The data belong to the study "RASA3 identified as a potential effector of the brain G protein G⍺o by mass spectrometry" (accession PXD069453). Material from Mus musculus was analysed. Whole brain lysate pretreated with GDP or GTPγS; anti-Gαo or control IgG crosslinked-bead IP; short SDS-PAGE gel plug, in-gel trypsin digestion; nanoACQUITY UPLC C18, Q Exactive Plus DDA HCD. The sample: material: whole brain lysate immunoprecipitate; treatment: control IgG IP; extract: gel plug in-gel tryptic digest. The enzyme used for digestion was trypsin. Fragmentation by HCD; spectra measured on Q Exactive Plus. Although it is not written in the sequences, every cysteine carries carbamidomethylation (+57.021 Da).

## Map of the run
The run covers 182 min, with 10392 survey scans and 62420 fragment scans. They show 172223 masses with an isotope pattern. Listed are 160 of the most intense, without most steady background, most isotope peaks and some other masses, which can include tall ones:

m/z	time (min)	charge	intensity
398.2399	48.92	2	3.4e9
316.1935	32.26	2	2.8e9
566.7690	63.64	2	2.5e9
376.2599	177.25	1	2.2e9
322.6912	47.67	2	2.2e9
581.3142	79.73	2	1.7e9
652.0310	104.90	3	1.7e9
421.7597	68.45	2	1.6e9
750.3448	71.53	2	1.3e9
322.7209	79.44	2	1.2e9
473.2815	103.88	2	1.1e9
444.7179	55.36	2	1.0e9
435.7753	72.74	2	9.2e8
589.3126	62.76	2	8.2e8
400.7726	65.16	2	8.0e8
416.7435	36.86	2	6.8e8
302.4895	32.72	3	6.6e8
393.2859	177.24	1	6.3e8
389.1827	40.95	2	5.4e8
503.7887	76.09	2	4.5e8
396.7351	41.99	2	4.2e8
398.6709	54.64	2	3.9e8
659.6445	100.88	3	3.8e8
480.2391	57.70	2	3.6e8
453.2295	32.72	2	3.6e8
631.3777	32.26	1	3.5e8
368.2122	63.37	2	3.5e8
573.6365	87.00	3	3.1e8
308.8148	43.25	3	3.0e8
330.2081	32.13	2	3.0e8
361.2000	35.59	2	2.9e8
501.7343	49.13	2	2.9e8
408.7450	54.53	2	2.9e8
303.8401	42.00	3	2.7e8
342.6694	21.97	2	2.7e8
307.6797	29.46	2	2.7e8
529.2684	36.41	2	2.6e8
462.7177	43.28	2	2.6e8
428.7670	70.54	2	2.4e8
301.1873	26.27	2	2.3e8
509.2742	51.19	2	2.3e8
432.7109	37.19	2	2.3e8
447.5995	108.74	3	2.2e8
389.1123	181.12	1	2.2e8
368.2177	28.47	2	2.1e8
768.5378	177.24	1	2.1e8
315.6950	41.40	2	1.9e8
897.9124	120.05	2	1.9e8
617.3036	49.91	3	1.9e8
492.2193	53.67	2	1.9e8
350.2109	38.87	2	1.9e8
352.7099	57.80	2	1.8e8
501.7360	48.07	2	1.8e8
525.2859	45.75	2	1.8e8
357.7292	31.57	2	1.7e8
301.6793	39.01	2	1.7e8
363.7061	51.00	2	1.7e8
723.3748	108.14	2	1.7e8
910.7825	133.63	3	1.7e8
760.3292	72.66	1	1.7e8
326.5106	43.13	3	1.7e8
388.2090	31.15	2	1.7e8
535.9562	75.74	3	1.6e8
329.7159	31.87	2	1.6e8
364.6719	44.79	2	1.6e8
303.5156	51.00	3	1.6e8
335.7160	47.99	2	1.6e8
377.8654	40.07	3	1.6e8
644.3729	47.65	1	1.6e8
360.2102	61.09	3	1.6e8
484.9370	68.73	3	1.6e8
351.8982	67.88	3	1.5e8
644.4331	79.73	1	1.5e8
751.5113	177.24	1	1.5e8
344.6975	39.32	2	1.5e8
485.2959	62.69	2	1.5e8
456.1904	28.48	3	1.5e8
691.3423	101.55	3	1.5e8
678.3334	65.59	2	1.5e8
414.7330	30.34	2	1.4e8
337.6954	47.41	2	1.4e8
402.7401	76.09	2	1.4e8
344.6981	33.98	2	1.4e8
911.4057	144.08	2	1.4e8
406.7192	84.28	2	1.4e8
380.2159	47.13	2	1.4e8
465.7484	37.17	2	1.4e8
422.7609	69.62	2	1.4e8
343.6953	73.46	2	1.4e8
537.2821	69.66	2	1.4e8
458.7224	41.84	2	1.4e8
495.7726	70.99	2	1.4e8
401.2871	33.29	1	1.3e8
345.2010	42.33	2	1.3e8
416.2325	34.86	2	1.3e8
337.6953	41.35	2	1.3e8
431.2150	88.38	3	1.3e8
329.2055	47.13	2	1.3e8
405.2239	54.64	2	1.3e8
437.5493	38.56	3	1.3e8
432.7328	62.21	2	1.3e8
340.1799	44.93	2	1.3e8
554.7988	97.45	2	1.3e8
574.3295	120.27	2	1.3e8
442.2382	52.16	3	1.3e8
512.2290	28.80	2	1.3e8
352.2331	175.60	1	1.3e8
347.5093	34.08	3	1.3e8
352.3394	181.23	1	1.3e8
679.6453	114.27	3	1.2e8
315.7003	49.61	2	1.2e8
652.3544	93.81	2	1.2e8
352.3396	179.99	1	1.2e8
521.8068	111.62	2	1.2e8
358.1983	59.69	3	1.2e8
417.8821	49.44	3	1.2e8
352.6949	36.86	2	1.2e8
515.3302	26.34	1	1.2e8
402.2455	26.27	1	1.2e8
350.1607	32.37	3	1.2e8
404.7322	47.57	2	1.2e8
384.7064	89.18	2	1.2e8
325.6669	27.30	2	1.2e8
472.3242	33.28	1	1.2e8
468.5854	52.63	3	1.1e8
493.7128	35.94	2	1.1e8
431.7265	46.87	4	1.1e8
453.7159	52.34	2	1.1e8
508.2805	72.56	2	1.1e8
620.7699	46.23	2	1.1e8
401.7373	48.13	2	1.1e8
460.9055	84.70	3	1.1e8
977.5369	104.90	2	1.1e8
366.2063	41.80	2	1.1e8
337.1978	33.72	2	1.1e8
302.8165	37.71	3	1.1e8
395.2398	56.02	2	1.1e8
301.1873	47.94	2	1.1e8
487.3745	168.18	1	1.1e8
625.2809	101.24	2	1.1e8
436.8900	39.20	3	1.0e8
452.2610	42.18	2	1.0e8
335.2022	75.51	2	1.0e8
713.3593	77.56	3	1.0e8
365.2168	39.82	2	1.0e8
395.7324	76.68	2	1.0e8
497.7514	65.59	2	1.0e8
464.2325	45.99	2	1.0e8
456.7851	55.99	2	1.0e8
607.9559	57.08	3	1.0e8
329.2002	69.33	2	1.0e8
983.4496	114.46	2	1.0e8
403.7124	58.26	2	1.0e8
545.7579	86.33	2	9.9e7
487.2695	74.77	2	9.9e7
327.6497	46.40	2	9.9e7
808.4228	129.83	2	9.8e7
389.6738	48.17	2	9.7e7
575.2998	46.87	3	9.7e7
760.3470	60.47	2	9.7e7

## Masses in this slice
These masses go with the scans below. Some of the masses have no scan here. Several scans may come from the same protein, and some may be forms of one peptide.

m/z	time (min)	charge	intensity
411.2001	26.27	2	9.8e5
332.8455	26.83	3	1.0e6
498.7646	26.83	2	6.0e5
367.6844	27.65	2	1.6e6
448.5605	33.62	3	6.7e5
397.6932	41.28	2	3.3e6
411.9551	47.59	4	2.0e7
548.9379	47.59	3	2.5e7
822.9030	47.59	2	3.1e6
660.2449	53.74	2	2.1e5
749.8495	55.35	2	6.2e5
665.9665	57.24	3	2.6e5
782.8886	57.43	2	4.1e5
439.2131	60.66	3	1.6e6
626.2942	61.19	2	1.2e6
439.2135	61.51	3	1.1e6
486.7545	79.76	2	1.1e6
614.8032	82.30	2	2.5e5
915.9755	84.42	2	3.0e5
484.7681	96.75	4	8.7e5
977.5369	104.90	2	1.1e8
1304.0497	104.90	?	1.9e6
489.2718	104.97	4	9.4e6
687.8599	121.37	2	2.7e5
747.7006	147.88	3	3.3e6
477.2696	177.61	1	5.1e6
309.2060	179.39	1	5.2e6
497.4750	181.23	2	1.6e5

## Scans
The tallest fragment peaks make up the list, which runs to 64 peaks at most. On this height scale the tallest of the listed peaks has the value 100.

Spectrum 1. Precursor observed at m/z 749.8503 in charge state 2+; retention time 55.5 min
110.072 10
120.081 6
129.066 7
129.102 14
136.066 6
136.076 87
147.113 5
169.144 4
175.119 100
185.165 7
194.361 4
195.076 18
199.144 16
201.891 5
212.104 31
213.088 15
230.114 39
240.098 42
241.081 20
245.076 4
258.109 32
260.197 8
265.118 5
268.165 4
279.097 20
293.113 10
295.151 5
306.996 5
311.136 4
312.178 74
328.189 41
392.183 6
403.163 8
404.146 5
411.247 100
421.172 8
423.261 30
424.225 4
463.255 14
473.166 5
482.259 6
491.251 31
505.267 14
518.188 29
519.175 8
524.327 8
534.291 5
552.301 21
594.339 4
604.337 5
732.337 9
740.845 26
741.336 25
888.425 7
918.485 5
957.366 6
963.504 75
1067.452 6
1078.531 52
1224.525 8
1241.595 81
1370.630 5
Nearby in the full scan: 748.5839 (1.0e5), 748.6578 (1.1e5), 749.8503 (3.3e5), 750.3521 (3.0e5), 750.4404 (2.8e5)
Marked peaks:
y3	411.247
y1	175.119
Imm-Y	136.076
y11	1241.595
y9	963.504
y2	312.178
y10	1078.531
b2-H2O	240.098
a2	230.114
b2	258.109
b4-H2O	518.188
prec-H2O^2+	740.845
prec-NH3^2+	741.336
internal YD	279.097
b2-NH3	241.081
internal EY	293.113
Imm-H	110.072
b4-NH3	519.175
b3	421.172
b3-H2O	403.163
y4	524.327
b9-H2O	957.366
y9^2+	482.259
y12	1370.630
y2-NH3	295.151
internal EY-CO	265.118
b3-NH3	404.146
y5-NH3	594.339
internal S(-18.01)GPS	311.136
internal DE	245.076
Suggested sequence: QEYDES(-18.01)GPSIVHR
Certainty: 35%
Lower-ranked matches: QEYDE(-18.01)SGPSIVHR (confidence 30%); QEYDESGPS(-18.01)IVHR (confidence 20%)
The fragments leave the site open.
Source protein: Actin, cytoplasmic 1 (Actb, P60710) (or a close relative)

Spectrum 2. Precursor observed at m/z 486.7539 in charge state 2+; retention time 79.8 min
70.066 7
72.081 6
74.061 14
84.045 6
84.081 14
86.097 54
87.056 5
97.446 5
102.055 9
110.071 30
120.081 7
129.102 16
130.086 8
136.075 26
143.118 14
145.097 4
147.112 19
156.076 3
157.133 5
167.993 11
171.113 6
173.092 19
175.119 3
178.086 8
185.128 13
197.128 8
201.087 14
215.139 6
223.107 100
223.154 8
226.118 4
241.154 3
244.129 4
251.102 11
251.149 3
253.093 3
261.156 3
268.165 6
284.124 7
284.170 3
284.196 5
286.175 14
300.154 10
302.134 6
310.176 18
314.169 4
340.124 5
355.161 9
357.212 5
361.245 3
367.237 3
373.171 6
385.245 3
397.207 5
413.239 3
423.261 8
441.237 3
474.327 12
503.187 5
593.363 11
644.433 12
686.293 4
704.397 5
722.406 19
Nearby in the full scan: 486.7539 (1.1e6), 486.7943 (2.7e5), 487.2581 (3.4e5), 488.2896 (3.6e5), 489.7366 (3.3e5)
Marked peaks:
a2	223.107
Imm-L/I	86.097
Imm-Y	136.075
y6	722.406
y1	147.112
y2	310.176
y1-H2O	129.102
Imm-K-NH3	84.081
internal GI-CO	143.118
b2	251.102
y5	593.363
internal EGI	300.154
Imm-E	102.055
y1-NH3	130.086
y3	423.261
internal GI	171.113
Imm-E-H2O	84.045
internal GIL	284.196
y6-H2O	704.397
internal EGIL	413.239
Suggested sequence: SYEGILYK
Certainty: 99%
Lower-ranked matches: none
Source protein: Myotubularin-related protein 5 (Sbf1, Q6ZPE2)

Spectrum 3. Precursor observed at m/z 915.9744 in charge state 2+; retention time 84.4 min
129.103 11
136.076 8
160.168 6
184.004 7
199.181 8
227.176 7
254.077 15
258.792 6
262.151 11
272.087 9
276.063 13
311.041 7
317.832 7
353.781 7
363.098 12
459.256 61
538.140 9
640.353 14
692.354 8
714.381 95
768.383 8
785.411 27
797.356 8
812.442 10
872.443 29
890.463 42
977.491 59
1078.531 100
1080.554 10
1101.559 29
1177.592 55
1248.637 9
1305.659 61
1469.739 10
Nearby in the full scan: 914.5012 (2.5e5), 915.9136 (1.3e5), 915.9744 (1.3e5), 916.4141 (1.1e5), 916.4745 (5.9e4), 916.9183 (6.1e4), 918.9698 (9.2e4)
Marked peaks:
y7	714.381
y4	459.256
y11	1101.559
y9	872.443
y8	785.411
y1-H2O	129.103
b15	1469.739
y8-NH3	768.383
a2	199.181
b2	227.176
Suggested sequence: ILDTSSLTQSAPASPTNK
Certainty: 90%
Lower-ranked matches: none
Source protein: Regulatory-associated protein of mTOR (Rptor, Q8K4Q0)

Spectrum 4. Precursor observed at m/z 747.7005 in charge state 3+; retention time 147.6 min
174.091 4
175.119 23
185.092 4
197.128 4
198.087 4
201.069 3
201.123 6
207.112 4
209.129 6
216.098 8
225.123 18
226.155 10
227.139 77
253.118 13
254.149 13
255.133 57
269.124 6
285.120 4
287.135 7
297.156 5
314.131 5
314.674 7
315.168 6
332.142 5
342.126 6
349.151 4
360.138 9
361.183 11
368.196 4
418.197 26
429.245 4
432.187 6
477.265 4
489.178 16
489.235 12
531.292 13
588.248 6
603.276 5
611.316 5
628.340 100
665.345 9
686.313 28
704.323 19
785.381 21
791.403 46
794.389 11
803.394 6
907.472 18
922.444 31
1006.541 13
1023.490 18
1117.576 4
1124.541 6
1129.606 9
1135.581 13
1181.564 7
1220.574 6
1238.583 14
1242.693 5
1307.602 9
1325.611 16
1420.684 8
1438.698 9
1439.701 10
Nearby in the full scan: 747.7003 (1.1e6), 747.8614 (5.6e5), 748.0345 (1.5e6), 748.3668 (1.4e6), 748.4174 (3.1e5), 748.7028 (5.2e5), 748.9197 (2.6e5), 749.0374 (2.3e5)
Marked peaks:
y6	628.340
a2	227.139
b2	255.133
y7	791.403
y8	922.444
b6-H2O	686.313
b3	418.197
y1	175.119
b7-H2O	785.381
b6	704.323
y9	1023.490
y13	1325.611
y12	1238.583
y5	531.292
b4	489.235
y3	361.183
y14 iso1	1439.701
y13-H2O	1307.602
y14	1438.698
y14-H2O	1420.684
internal NT	216.098
y6^2+	314.674
internal ANT	287.135
y11	1181.564
internal NTV	315.168
internal ANT-H2O	269.124
y10	1124.541
internal TV	201.123
y12-H2O	1220.574
b7	803.394
b5	603.276
internal NTV-H2O	297.156
y6-NH3	611.316
internal YAN	349.151
internal NT-H2O	198.087
Suggested sequence: (+26.02)-DLYANTVLSGGTTMYPGIADR
Certainty: 45%
Lower-ranked matches: (+26.02)-DLYANTVLSGGTTMYPGLADR (confidence 45%)
The I/L forms fit the peaks equally well.
Source protein: Actin, cytoplasmic 1 (Actb, P60710) (or a close relative)

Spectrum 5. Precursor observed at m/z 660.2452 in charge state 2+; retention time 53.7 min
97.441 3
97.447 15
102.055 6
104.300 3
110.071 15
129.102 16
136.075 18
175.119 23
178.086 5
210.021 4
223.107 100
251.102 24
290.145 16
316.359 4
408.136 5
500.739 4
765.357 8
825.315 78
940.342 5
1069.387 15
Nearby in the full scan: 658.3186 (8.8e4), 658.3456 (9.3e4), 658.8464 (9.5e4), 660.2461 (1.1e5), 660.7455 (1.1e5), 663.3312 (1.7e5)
Marked peaks:
a2	223.107
y6	825.315
b2	251.102
y1	175.119
Imm-Y	136.075
y2	290.145
y8	1069.387
Imm-E	102.055
y7	940.342
internal YED	408.136
Suggested sequence: SYEDPYCDDR
Certainty: 99%
Lower-ranked matches: none
Source protein: Plakophilin-4 (Pkp4, Q68FH0)

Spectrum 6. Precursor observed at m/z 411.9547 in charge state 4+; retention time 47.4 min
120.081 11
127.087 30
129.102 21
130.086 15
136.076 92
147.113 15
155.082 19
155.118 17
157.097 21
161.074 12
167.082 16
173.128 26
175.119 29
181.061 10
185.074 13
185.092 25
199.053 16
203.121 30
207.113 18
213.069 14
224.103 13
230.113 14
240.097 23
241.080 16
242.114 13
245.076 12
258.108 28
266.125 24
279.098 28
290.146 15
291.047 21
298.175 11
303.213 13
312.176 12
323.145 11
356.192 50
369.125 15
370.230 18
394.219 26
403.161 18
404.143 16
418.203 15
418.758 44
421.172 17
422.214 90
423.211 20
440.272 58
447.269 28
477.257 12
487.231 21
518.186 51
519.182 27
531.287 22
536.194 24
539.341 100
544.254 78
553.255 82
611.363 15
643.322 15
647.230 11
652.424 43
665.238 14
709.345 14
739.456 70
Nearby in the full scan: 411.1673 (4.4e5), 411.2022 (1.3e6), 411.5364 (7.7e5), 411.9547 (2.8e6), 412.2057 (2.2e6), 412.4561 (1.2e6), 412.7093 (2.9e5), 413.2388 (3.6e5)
Marked peaks:
y4	539.341
Imm-Y	136.076
y6	739.456
y3	440.272
b4-H2O	518.186
y7^2+	418.758
y5	652.424
internal GP-CO	127.087
internal YD	279.098
y8^2+	447.269
b2	258.108
internal PS	185.092
b4	536.194
b2-H2O	240.097
internal PS-CO	157.097
y1-H2O	129.102
internal GP	155.082
y6^2+	370.230
b3-H2O	403.161
b3	421.172
internal PS-H2O	167.082
b2-NH3	241.080
b3-NH3	404.143
y1-NH3	130.086
y1	147.113
b5	665.238
a2	230.113
internal SGP-H2O	224.103
internal SGP	242.114
y2	303.213
internal DE	245.076
internal PSI	298.175
b5-H2O	647.230
Suggested sequence: QEYDESGPSIVHRK
Certainty: 99%
Lower-ranked matches: none
Source protein: Actin, cytoplasmic 1 (Actb, P60710) (or a close relative)

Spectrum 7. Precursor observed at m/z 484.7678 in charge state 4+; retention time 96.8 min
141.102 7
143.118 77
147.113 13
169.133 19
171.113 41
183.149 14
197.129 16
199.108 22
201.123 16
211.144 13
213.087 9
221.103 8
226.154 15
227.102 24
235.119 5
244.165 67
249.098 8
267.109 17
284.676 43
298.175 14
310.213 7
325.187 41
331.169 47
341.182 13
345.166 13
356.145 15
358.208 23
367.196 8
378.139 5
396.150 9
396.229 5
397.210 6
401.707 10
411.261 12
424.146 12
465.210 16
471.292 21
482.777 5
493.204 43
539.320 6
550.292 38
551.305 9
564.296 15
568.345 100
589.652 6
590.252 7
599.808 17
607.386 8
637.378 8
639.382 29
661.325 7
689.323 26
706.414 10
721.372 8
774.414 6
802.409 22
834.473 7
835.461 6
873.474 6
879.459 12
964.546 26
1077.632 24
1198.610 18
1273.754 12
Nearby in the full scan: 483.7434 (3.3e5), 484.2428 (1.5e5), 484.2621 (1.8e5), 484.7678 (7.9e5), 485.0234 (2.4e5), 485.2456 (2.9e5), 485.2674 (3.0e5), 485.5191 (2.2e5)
Marked peaks:
y5	568.345
a2	143.118
y2	244.165
internal PEEH	493.204
y5^2+	284.676
internal PLN	325.187
b2	171.113
y6	639.382
internal PEEHPV	689.323
y9	964.546
y10	1077.632
internal PE	227.102
y3	358.208
internal PE-CO	199.108
y4	471.292
internal PV-CO	169.133
internal EH	267.109
internal PV	197.129
internal PEE	356.145
y2-H2O	226.154
internal PL-CO	183.149
internal PL	211.144
y3-NH3	341.182
y1	147.113
y12	1273.754
internal T(-18.01)E	213.087
internal EEH	396.150
internal EH-H2O	249.098
y12^2+	637.378
internal PEEHP	590.252
internal PVL	310.213
y10^2+	539.320
b4	397.210
internal HP	235.119
y9^2+	482.777
internal EEH-H2O	378.139
Suggested sequence: VAPEEHPVLLT(-18.01)EAPLNPK
Certainty: 45%
Lower-ranked matches: VAPEEHPVLLTE(-18.01)APLNPK (confidence 45%)
The fragments leave the site open.
Source protein: Actin, cytoplasmic 1 (Actb, P60710) (or a close relative)

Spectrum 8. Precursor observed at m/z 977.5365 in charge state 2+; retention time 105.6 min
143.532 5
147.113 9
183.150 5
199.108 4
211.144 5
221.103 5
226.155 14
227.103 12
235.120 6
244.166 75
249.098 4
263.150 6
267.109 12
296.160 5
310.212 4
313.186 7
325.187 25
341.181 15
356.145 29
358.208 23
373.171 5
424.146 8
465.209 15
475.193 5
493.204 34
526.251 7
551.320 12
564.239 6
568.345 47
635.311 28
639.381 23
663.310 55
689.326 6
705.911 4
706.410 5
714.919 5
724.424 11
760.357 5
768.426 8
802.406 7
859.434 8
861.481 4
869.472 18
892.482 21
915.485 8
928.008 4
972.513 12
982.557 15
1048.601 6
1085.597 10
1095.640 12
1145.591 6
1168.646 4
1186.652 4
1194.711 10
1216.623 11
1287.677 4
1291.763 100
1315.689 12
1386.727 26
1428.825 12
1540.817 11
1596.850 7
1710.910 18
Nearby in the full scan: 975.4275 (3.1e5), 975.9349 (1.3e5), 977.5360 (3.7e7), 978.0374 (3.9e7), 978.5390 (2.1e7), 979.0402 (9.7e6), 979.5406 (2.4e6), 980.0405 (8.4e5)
Marked peaks:
y12	1291.763
y2	244.166
b6	663.310
y5	568.345
internal PEEH	493.204
internal PEE	356.145
a6	635.311
b13	1386.727
internal PLN	325.187
y6	639.381
y3	358.208
y16^2+	892.482
y8	869.472
b16	1710.910
y9	982.557
y3-NH3	341.181
y2-H2O	226.155
y10	1095.640
y13	1428.825
b12	1315.689
internal PE	227.103
b9	972.513
internal EH	267.109
y5-NH3	551.320
b10	1085.597
y11	1194.711
y1	147.113
b8	859.434
y7	768.426
b5	526.251
b15	1596.850
internal PEEHPV	689.326
internal HP	235.120
y13-H2O^2+ iso1	706.410
b7	760.357
internal PL	211.144
internal PL-CO	183.150
y13^2+	714.919
internal PE-CO	199.108
b11	1186.652
y17^2+	928.008
y13-H2O^2+	705.911
internal PVL	310.212
internal EH-H2O	249.098
b11-H2O	1168.646
Suggested sequence: VAPEEHPVLLTEAPLNPK
Certainty: 99%
Lower-ranked matches: none
Source protein: Actin, cytoplasmic 1 (Actb, P60710) (or a close relative)

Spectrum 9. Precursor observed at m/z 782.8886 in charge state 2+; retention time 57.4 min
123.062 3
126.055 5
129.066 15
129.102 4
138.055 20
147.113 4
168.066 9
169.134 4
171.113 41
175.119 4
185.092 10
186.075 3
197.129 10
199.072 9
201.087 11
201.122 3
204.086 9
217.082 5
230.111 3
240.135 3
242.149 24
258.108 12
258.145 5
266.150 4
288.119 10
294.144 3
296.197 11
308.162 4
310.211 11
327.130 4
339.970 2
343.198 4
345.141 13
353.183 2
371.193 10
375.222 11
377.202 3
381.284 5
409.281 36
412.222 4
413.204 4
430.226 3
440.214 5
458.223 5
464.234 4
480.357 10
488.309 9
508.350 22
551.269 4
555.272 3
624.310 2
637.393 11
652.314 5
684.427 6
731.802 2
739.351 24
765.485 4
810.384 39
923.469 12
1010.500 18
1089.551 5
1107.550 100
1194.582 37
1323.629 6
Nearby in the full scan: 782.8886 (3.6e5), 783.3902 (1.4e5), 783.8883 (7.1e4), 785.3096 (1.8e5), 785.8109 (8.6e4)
Marked peaks:
y11	1107.550
b2	171.113
y8	810.384
y12	1194.582
y7	739.351
b3	242.149
y10	1010.500
internal GA	129.066
internal GAES	345.141
y9	923.469
internal GAE	258.108
internal AE	201.087
internal SP	185.092
internal AES	288.119
b4	371.193
internal ES-H2O	199.072
y13	1323.629
y2-H2O	258.145
y11-H2O	1089.551
y6	652.314
internal ES	217.082
b5-H2O	440.214
b5	458.223
y5	551.269
y1	147.113
y1-H2O	129.102
a4	343.198
y4	464.234
internal SI	201.122
b6	555.272
a5	430.226
y3	377.202
b4-H2O	353.183
Suggested sequence: LGAESPSIASTSSTEK
Certainty: 99%
Lower-ranked matches: none
Source protein: Plakophilin-4 (Pkp4, Q68FH0)

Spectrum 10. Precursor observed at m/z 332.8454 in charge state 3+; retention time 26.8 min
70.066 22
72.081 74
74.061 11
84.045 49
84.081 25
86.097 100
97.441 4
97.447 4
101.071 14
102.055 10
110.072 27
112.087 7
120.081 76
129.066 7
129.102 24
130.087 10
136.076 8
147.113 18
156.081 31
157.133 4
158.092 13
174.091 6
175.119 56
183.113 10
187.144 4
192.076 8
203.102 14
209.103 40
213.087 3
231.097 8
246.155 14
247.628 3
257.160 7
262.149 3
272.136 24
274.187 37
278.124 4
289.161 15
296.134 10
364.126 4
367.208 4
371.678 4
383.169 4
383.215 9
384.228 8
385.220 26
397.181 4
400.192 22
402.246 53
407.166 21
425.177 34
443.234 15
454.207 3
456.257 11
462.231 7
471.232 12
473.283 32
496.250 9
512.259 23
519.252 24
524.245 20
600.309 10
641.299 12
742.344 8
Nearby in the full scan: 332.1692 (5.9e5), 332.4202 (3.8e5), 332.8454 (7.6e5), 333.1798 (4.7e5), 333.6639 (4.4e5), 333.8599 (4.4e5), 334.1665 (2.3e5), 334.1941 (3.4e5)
Marked peaks:
Imm-V	72.081
y1	175.119
y3	402.246
Imm-E-H2O	84.045
b2	209.103
y2	274.187
b4	425.177
y4	473.283
Imm-H	110.072
y3-NH3	385.220
b4-H2O	407.166
b5	524.245
Imm-Q	101.071
y1-NH3	158.092
y4-NH3	456.257
b3	296.134
Imm-E	102.055
a5	496.250
Imm-R-NH3	112.087
y2-NH3	257.160
a4	397.181
b3-H2O	278.124
Suggested sequence: AHSEVAQVR
Certainty: 99%
Lower-ranked matches: none
Source protein: Ankycorbin (Rai14, Q9EP71)

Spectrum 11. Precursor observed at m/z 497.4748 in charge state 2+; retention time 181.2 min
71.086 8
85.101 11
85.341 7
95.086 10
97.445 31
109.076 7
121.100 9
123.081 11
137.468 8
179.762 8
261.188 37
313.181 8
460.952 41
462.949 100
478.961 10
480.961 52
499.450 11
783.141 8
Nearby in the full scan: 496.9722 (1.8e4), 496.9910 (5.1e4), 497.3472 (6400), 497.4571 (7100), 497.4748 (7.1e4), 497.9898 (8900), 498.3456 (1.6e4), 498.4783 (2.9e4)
Marked peaks: no ion series assigned
Suggested sequence: none found

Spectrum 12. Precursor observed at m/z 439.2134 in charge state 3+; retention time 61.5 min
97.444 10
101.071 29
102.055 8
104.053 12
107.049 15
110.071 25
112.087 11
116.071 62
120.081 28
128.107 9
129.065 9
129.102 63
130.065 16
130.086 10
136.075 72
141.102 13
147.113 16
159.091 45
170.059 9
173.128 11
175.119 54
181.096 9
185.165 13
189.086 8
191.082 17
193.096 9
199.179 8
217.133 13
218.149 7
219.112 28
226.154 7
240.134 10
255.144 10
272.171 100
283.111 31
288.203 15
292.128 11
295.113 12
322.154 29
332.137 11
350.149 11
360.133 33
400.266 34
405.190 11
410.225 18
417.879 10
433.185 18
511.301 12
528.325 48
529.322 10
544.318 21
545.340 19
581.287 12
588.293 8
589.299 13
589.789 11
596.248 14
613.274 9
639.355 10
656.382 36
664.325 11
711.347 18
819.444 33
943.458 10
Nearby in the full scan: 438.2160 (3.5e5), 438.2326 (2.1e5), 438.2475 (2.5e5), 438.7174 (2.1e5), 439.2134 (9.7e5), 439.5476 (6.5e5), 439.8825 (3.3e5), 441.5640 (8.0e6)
Marked peaks:
y2	272.171
Imm-Y	136.075
y1	175.119
y4	528.325
Imm-W	159.091
y5	656.382
y3	400.266
y6	819.444
Imm-Q	101.071
y6^2+	410.225
Imm-M	104.053
y4-NH3	511.301
b2	295.113
Imm-R-NH3	112.087
y5-NH3	639.355
y2-NH3	255.144
Suggested sequence: MYW(+15.99)YQQKPR
Certainty: 70%
Lower-ranked matches: M(+15.99)YWYQQKPR (confidence 30%)
The fragments leave the site open.
Source protein: Immunoglobulin kappa variable 4-68 (Igkv4-68, A0A0B4J1I7)

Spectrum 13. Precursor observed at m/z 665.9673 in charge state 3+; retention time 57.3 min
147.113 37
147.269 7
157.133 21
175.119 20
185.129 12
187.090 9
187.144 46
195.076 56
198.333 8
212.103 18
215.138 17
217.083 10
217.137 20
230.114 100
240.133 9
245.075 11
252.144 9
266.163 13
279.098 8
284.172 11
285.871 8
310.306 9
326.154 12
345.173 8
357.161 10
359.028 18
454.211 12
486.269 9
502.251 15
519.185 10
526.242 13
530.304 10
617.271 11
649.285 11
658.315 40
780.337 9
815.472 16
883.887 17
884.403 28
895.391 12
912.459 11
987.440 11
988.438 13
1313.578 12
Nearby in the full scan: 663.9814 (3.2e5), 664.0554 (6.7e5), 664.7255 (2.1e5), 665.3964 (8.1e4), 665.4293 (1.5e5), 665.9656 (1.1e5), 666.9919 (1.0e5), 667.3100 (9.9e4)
Marked peaks:
b2	230.114
y6	658.315
y1	147.113
b2-H2O	212.103
y15^2+	883.887
y2-H2O	266.163
y9 iso1	988.438
internal QPPM	454.211
internal PPM	326.154
y11	1313.578
internal PPMQY	617.271
y2	284.172
y9	987.440
internal PMQ	357.161
y4	486.269
internal PPMQYY	780.337
Suggested sequence: TQPPMQYYNSQGDTTHK
Certainty: 90%
Lower-ranked matches: none
Source protein: Plakophilin-4 (Pkp4, Q68FH0)

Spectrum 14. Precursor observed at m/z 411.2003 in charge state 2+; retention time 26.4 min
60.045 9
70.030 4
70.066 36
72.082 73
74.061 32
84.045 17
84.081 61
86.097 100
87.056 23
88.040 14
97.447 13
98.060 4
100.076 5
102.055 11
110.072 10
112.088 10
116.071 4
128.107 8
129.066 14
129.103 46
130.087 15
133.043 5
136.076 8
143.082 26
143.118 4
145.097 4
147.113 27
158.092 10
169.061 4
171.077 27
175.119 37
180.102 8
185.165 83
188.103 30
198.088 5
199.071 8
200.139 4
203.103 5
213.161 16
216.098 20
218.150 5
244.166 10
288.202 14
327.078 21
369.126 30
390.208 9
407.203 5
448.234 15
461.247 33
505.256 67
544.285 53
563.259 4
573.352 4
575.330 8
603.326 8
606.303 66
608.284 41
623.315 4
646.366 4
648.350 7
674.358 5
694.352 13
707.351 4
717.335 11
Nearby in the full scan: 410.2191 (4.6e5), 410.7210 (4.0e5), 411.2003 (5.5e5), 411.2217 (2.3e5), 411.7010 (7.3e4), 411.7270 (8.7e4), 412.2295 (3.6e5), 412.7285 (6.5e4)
Marked peaks:
Imm-L/I	86.097
y4	505.256
y5	606.303
y1	175.119
Imm-T	74.061
a2	188.103
a1	87.056
b2	216.098
y3	448.234
y2	288.202
y1-NH3	158.092
Imm-R-NH3	112.088
b2-NH3	199.071
Imm-C(cam)	133.043
b2-H2O	198.088
y6	707.351
Suggested sequence: NTTGCLR
Certainty: 99%
Lower-ranked matches: none
Source protein: Plakophilin-4 (Pkp4, Q68FH0)

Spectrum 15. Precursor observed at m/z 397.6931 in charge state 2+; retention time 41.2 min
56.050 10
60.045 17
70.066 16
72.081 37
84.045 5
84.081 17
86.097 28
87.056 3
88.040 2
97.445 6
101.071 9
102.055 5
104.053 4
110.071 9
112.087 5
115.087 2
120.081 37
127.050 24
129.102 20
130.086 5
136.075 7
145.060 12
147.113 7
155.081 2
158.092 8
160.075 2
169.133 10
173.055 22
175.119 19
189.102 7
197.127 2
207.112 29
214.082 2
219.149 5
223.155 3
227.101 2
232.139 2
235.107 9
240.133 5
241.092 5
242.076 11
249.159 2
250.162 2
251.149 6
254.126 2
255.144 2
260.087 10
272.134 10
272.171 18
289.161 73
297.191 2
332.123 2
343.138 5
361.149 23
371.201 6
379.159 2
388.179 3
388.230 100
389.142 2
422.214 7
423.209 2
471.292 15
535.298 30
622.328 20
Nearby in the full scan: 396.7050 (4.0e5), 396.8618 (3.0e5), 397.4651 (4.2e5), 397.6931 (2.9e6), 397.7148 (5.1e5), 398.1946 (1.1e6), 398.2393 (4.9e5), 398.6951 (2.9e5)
Marked peaks:
y4	388.230
y3	289.161
Imm-V	72.081
Imm-F	120.081
y5	535.298
internal SF-CO	207.112
b2	173.055
y6	622.328
y1	175.119
Imm-S	60.045
a2	145.060
b3-H2O	242.076
b3	260.087
y3-NH3	272.134
internal SF	235.107
y1-NH3	158.092
y4-NH3	371.201
Imm-R-NH3	112.087
b4-H2O	389.142
Imm-D	88.040
y2	232.139
Suggested sequence: GDSFVGGR
Certainty: 99%
Lower-ranked matches: none
Source protein: Succinate-semialdehyde dehydrogenase, mitochondrial (Aldh5a1, Q8BWF0)

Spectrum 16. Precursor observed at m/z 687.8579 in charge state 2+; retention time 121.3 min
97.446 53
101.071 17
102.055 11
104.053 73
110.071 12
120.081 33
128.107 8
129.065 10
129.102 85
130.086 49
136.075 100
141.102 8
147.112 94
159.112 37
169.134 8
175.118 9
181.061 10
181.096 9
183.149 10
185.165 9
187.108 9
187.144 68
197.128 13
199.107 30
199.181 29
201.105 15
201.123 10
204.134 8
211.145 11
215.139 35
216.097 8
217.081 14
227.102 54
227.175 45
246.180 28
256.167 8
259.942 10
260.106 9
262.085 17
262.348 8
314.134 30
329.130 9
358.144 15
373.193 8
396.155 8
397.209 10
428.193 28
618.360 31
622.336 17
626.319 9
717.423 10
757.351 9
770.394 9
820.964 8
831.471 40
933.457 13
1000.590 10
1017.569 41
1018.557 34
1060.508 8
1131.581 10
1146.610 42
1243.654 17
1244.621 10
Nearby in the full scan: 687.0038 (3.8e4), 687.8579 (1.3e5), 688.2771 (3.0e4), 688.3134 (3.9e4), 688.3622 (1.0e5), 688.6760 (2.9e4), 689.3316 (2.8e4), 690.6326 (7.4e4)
Marked peaks:
y1	147.112
y1-H2O	129.102
Imm-M	104.053
y1-NH3	130.086
y10	1146.610
y9	1017.569
y7	831.471
y5	618.360
internal PES	314.134
y2	246.180
y11	1243.654
Imm-Q	101.071
y11^2+	622.336
a2	201.105
b3	358.144
Imm-E	102.055
y6	717.423
b7	757.351
Suggested sequence: MPESVNVMQIVK
Certainty: 99%
Lower-ranked matches: none
Source protein: Regulatory-associated protein of mTOR (Rptor, Q8K4Q0)

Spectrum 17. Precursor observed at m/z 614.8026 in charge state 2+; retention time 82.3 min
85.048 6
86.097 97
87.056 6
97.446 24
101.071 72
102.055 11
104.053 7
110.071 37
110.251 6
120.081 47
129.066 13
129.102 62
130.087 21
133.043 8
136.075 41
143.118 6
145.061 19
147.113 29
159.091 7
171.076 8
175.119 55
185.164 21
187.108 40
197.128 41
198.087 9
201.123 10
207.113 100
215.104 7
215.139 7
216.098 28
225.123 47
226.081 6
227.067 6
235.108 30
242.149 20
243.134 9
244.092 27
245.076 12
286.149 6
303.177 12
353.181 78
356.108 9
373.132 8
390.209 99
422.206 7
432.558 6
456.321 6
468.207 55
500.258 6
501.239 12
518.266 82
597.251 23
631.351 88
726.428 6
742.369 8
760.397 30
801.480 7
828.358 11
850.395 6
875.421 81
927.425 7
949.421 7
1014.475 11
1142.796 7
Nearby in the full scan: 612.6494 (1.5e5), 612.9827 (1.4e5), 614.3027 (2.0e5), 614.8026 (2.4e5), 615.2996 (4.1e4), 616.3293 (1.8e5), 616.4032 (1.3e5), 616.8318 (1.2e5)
Marked peaks: no ion series assigned
Suggested sequence: none found

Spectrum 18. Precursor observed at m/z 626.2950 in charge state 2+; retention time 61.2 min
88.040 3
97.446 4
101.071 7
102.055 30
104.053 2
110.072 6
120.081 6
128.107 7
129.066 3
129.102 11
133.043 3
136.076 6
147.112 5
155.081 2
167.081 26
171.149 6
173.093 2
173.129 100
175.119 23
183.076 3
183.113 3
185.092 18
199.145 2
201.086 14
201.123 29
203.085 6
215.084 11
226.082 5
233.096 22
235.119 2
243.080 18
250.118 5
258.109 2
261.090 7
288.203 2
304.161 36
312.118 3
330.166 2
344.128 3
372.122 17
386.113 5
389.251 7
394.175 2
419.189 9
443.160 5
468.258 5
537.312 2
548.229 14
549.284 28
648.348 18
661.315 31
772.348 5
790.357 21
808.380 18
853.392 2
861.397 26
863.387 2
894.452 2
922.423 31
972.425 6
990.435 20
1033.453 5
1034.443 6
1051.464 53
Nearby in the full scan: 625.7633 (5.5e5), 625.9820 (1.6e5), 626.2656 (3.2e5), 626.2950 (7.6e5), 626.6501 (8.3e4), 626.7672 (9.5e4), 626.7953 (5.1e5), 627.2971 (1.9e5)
Marked peaks:
a2	173.129
y8	1051.464
y7	922.423
Imm-E	102.055
b2	201.123
y4	549.284
y1	175.119
y5	648.348
y6	808.380
y3	389.251
y8-NH3	1034.443
y8-H2O	1033.453
Imm-C(cam)	133.043
b2-H2O	183.113
y2	288.203
b3	330.166
Suggested sequence: TVENCVCTLR
Certainty: 99%
Lower-ranked matches: none
Source protein: Plakophilin-4 (Pkp4, Q68FH0)
Apparently also in the isolation window: EMEAELEDER [z=2] - b2 261.090, y2 304.161, y3 419.189, y4 548.229, y5 661.315, y6 790.357, y7 861.397, y8 990.435

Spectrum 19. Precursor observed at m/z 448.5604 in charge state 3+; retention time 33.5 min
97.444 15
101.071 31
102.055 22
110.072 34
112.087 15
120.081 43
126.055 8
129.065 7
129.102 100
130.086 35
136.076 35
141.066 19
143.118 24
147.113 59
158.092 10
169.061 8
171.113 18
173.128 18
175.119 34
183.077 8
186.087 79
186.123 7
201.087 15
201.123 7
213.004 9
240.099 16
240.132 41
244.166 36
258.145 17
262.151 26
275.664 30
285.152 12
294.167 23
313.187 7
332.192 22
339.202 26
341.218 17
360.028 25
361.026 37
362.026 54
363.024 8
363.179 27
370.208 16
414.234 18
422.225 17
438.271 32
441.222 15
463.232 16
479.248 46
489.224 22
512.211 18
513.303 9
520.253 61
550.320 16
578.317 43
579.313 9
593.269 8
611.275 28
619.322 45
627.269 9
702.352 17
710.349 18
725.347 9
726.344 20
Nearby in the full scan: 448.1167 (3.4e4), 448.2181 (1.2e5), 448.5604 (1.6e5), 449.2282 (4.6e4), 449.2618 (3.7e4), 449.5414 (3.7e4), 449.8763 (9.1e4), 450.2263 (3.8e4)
Marked peaks:
y1-H2O	129.102
y5	520.253
y1	147.113
b4	479.248
y6	619.322
b5	578.317
y1-NH3	130.086
Imm-H	110.072
Imm-Q	101.071
b6^2+	363.179
b2	294.167
y3	332.192
y2-NH3	258.145
b3	422.225
y4	463.232
a5	550.320
Imm-R-NH3	112.087
b8^2+	441.222
b6	725.347
Suggested sequence: RHQGVM(+15.99)VGMGQK
Certainty: 99%
Lower-ranked matches: none
Source protein: Actin, cytoplasmic 1 (Actb, P60710) (or a close relative)

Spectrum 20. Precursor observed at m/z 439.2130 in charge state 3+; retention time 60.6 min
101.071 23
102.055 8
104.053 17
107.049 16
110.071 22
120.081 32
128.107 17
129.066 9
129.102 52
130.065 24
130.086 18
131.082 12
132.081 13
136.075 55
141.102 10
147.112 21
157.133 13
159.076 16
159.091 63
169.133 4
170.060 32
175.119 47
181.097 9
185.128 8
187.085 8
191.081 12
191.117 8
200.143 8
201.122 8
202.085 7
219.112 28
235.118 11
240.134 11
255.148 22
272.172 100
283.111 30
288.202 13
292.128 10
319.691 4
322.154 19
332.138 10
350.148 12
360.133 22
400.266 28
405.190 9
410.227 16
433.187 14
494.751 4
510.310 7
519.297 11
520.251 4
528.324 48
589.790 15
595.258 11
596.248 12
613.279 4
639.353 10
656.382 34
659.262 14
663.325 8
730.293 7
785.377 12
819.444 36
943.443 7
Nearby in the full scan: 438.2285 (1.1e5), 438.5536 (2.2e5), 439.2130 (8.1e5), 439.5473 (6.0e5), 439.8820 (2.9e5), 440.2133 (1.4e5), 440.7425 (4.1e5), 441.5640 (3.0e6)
Marked peaks:
y2	272.172
Imm-W	159.091
Imm-Y	136.075
y4	528.324
y1	175.119
y6	819.444
y5	656.382
a2	283.111
y3	400.266
Imm-Q	101.071
y2-NH3	255.148
internal YW-CO	322.154
Imm-M	104.053
y6^2+	410.227
b3-CH4SO	433.187
b4-CH4SO	596.248
internal YW	350.148
internal YQ	292.128
y5-NH3	639.353
y4-H2O	510.310
y7-NH3^2+	494.751
Suggested sequence: M(+15.99)YWYQQKPR
Certainty: 70%
Lower-ranked matches: MYW(+15.99)YQQKPR (confidence 30%)
The fragments leave the site open.
Source protein: Immunoglobulin kappa variable 4-68 (Igkv4-68, A0A0B4J1I7)

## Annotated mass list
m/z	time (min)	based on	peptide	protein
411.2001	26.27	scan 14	NTTGCLR	Pkp4
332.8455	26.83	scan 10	AHSEVAQVR	Rai14
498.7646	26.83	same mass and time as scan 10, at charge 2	AHSEVAQVR	Rai14
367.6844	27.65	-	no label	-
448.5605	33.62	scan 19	RHQGVM(+15.99)VGMGQK	Actb (or a close relative)
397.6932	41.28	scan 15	GDSFVGGR	Aldh5a1
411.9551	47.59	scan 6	QEYDESGPSIVHRK	Actb (or a close relative)
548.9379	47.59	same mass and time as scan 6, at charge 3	QEYDESGPSIVHRK	Actb (or a close relative)
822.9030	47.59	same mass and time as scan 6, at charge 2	QEYDESGPSIVHRK	Actb (or a close relative)
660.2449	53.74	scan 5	SYEDPYCDDR	Pkp4
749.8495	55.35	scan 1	QEYDES(-18.01)GPSIVHR (site uncertain)	Actb (or a close relative)
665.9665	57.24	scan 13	TQPPMQYYNSQGDTTHK	Pkp4
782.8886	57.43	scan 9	LGAESPSIASTSSTEK	Pkp4
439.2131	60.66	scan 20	M(+15.99)YWYQQKPR (site uncertain)	Igkv4-68
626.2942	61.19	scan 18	TVENCVCTLR	Pkp4
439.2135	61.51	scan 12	MYW(+15.99)YQQKPR (site uncertain)	Igkv4-68
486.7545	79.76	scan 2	SYEGILYK	Sbf1
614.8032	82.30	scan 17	no label	-
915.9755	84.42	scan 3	ILDTSSLTQSAPASPTNK	Rptor
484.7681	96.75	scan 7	VAPEEHPVLLT(-18.01)EAPLNPK (site uncertain)	Actb (or a close relative)
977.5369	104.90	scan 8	VAPEEHPVLLTEAPLNPK	Actb (or a close relative)
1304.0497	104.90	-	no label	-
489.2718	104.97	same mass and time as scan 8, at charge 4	VAPEEHPVLLTEAPLNPK	Actb (or a close relative)
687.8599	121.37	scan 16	MPESVNVMQIVK	Rptor
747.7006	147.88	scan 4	(+26.02)-DLYANTVLSGGTTMYPGIADR (I or L uncertain)	Actb (or a close relative)
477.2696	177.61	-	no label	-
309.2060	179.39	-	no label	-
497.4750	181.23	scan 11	no label	-

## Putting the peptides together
- Scans 1, 4, 6, 7, 8 and 19: 5 peptides of Actin, cytoplasmic 1 (Actb, P60710). These scans cover residues 39-50, 96-113, 292-312 and 360-373 of its 375 residues. Each could also come from a close relative.
- Scans 3 and 16: 2 peptides of Regulatory-associated protein of mTOR (Rptor, Q8K4Q0). These scans cover residues 850-867 and 1243-1254 of its 1335 residues.
- Scans 5, 9, 13, 14 and 18: 5 peptides of Plakophilin-4 (Pkp4, Q68FH0). These scans cover residues 71-86, 691-697, 737-746, 1064-1080 and 1136-1145 of its 1190 residues.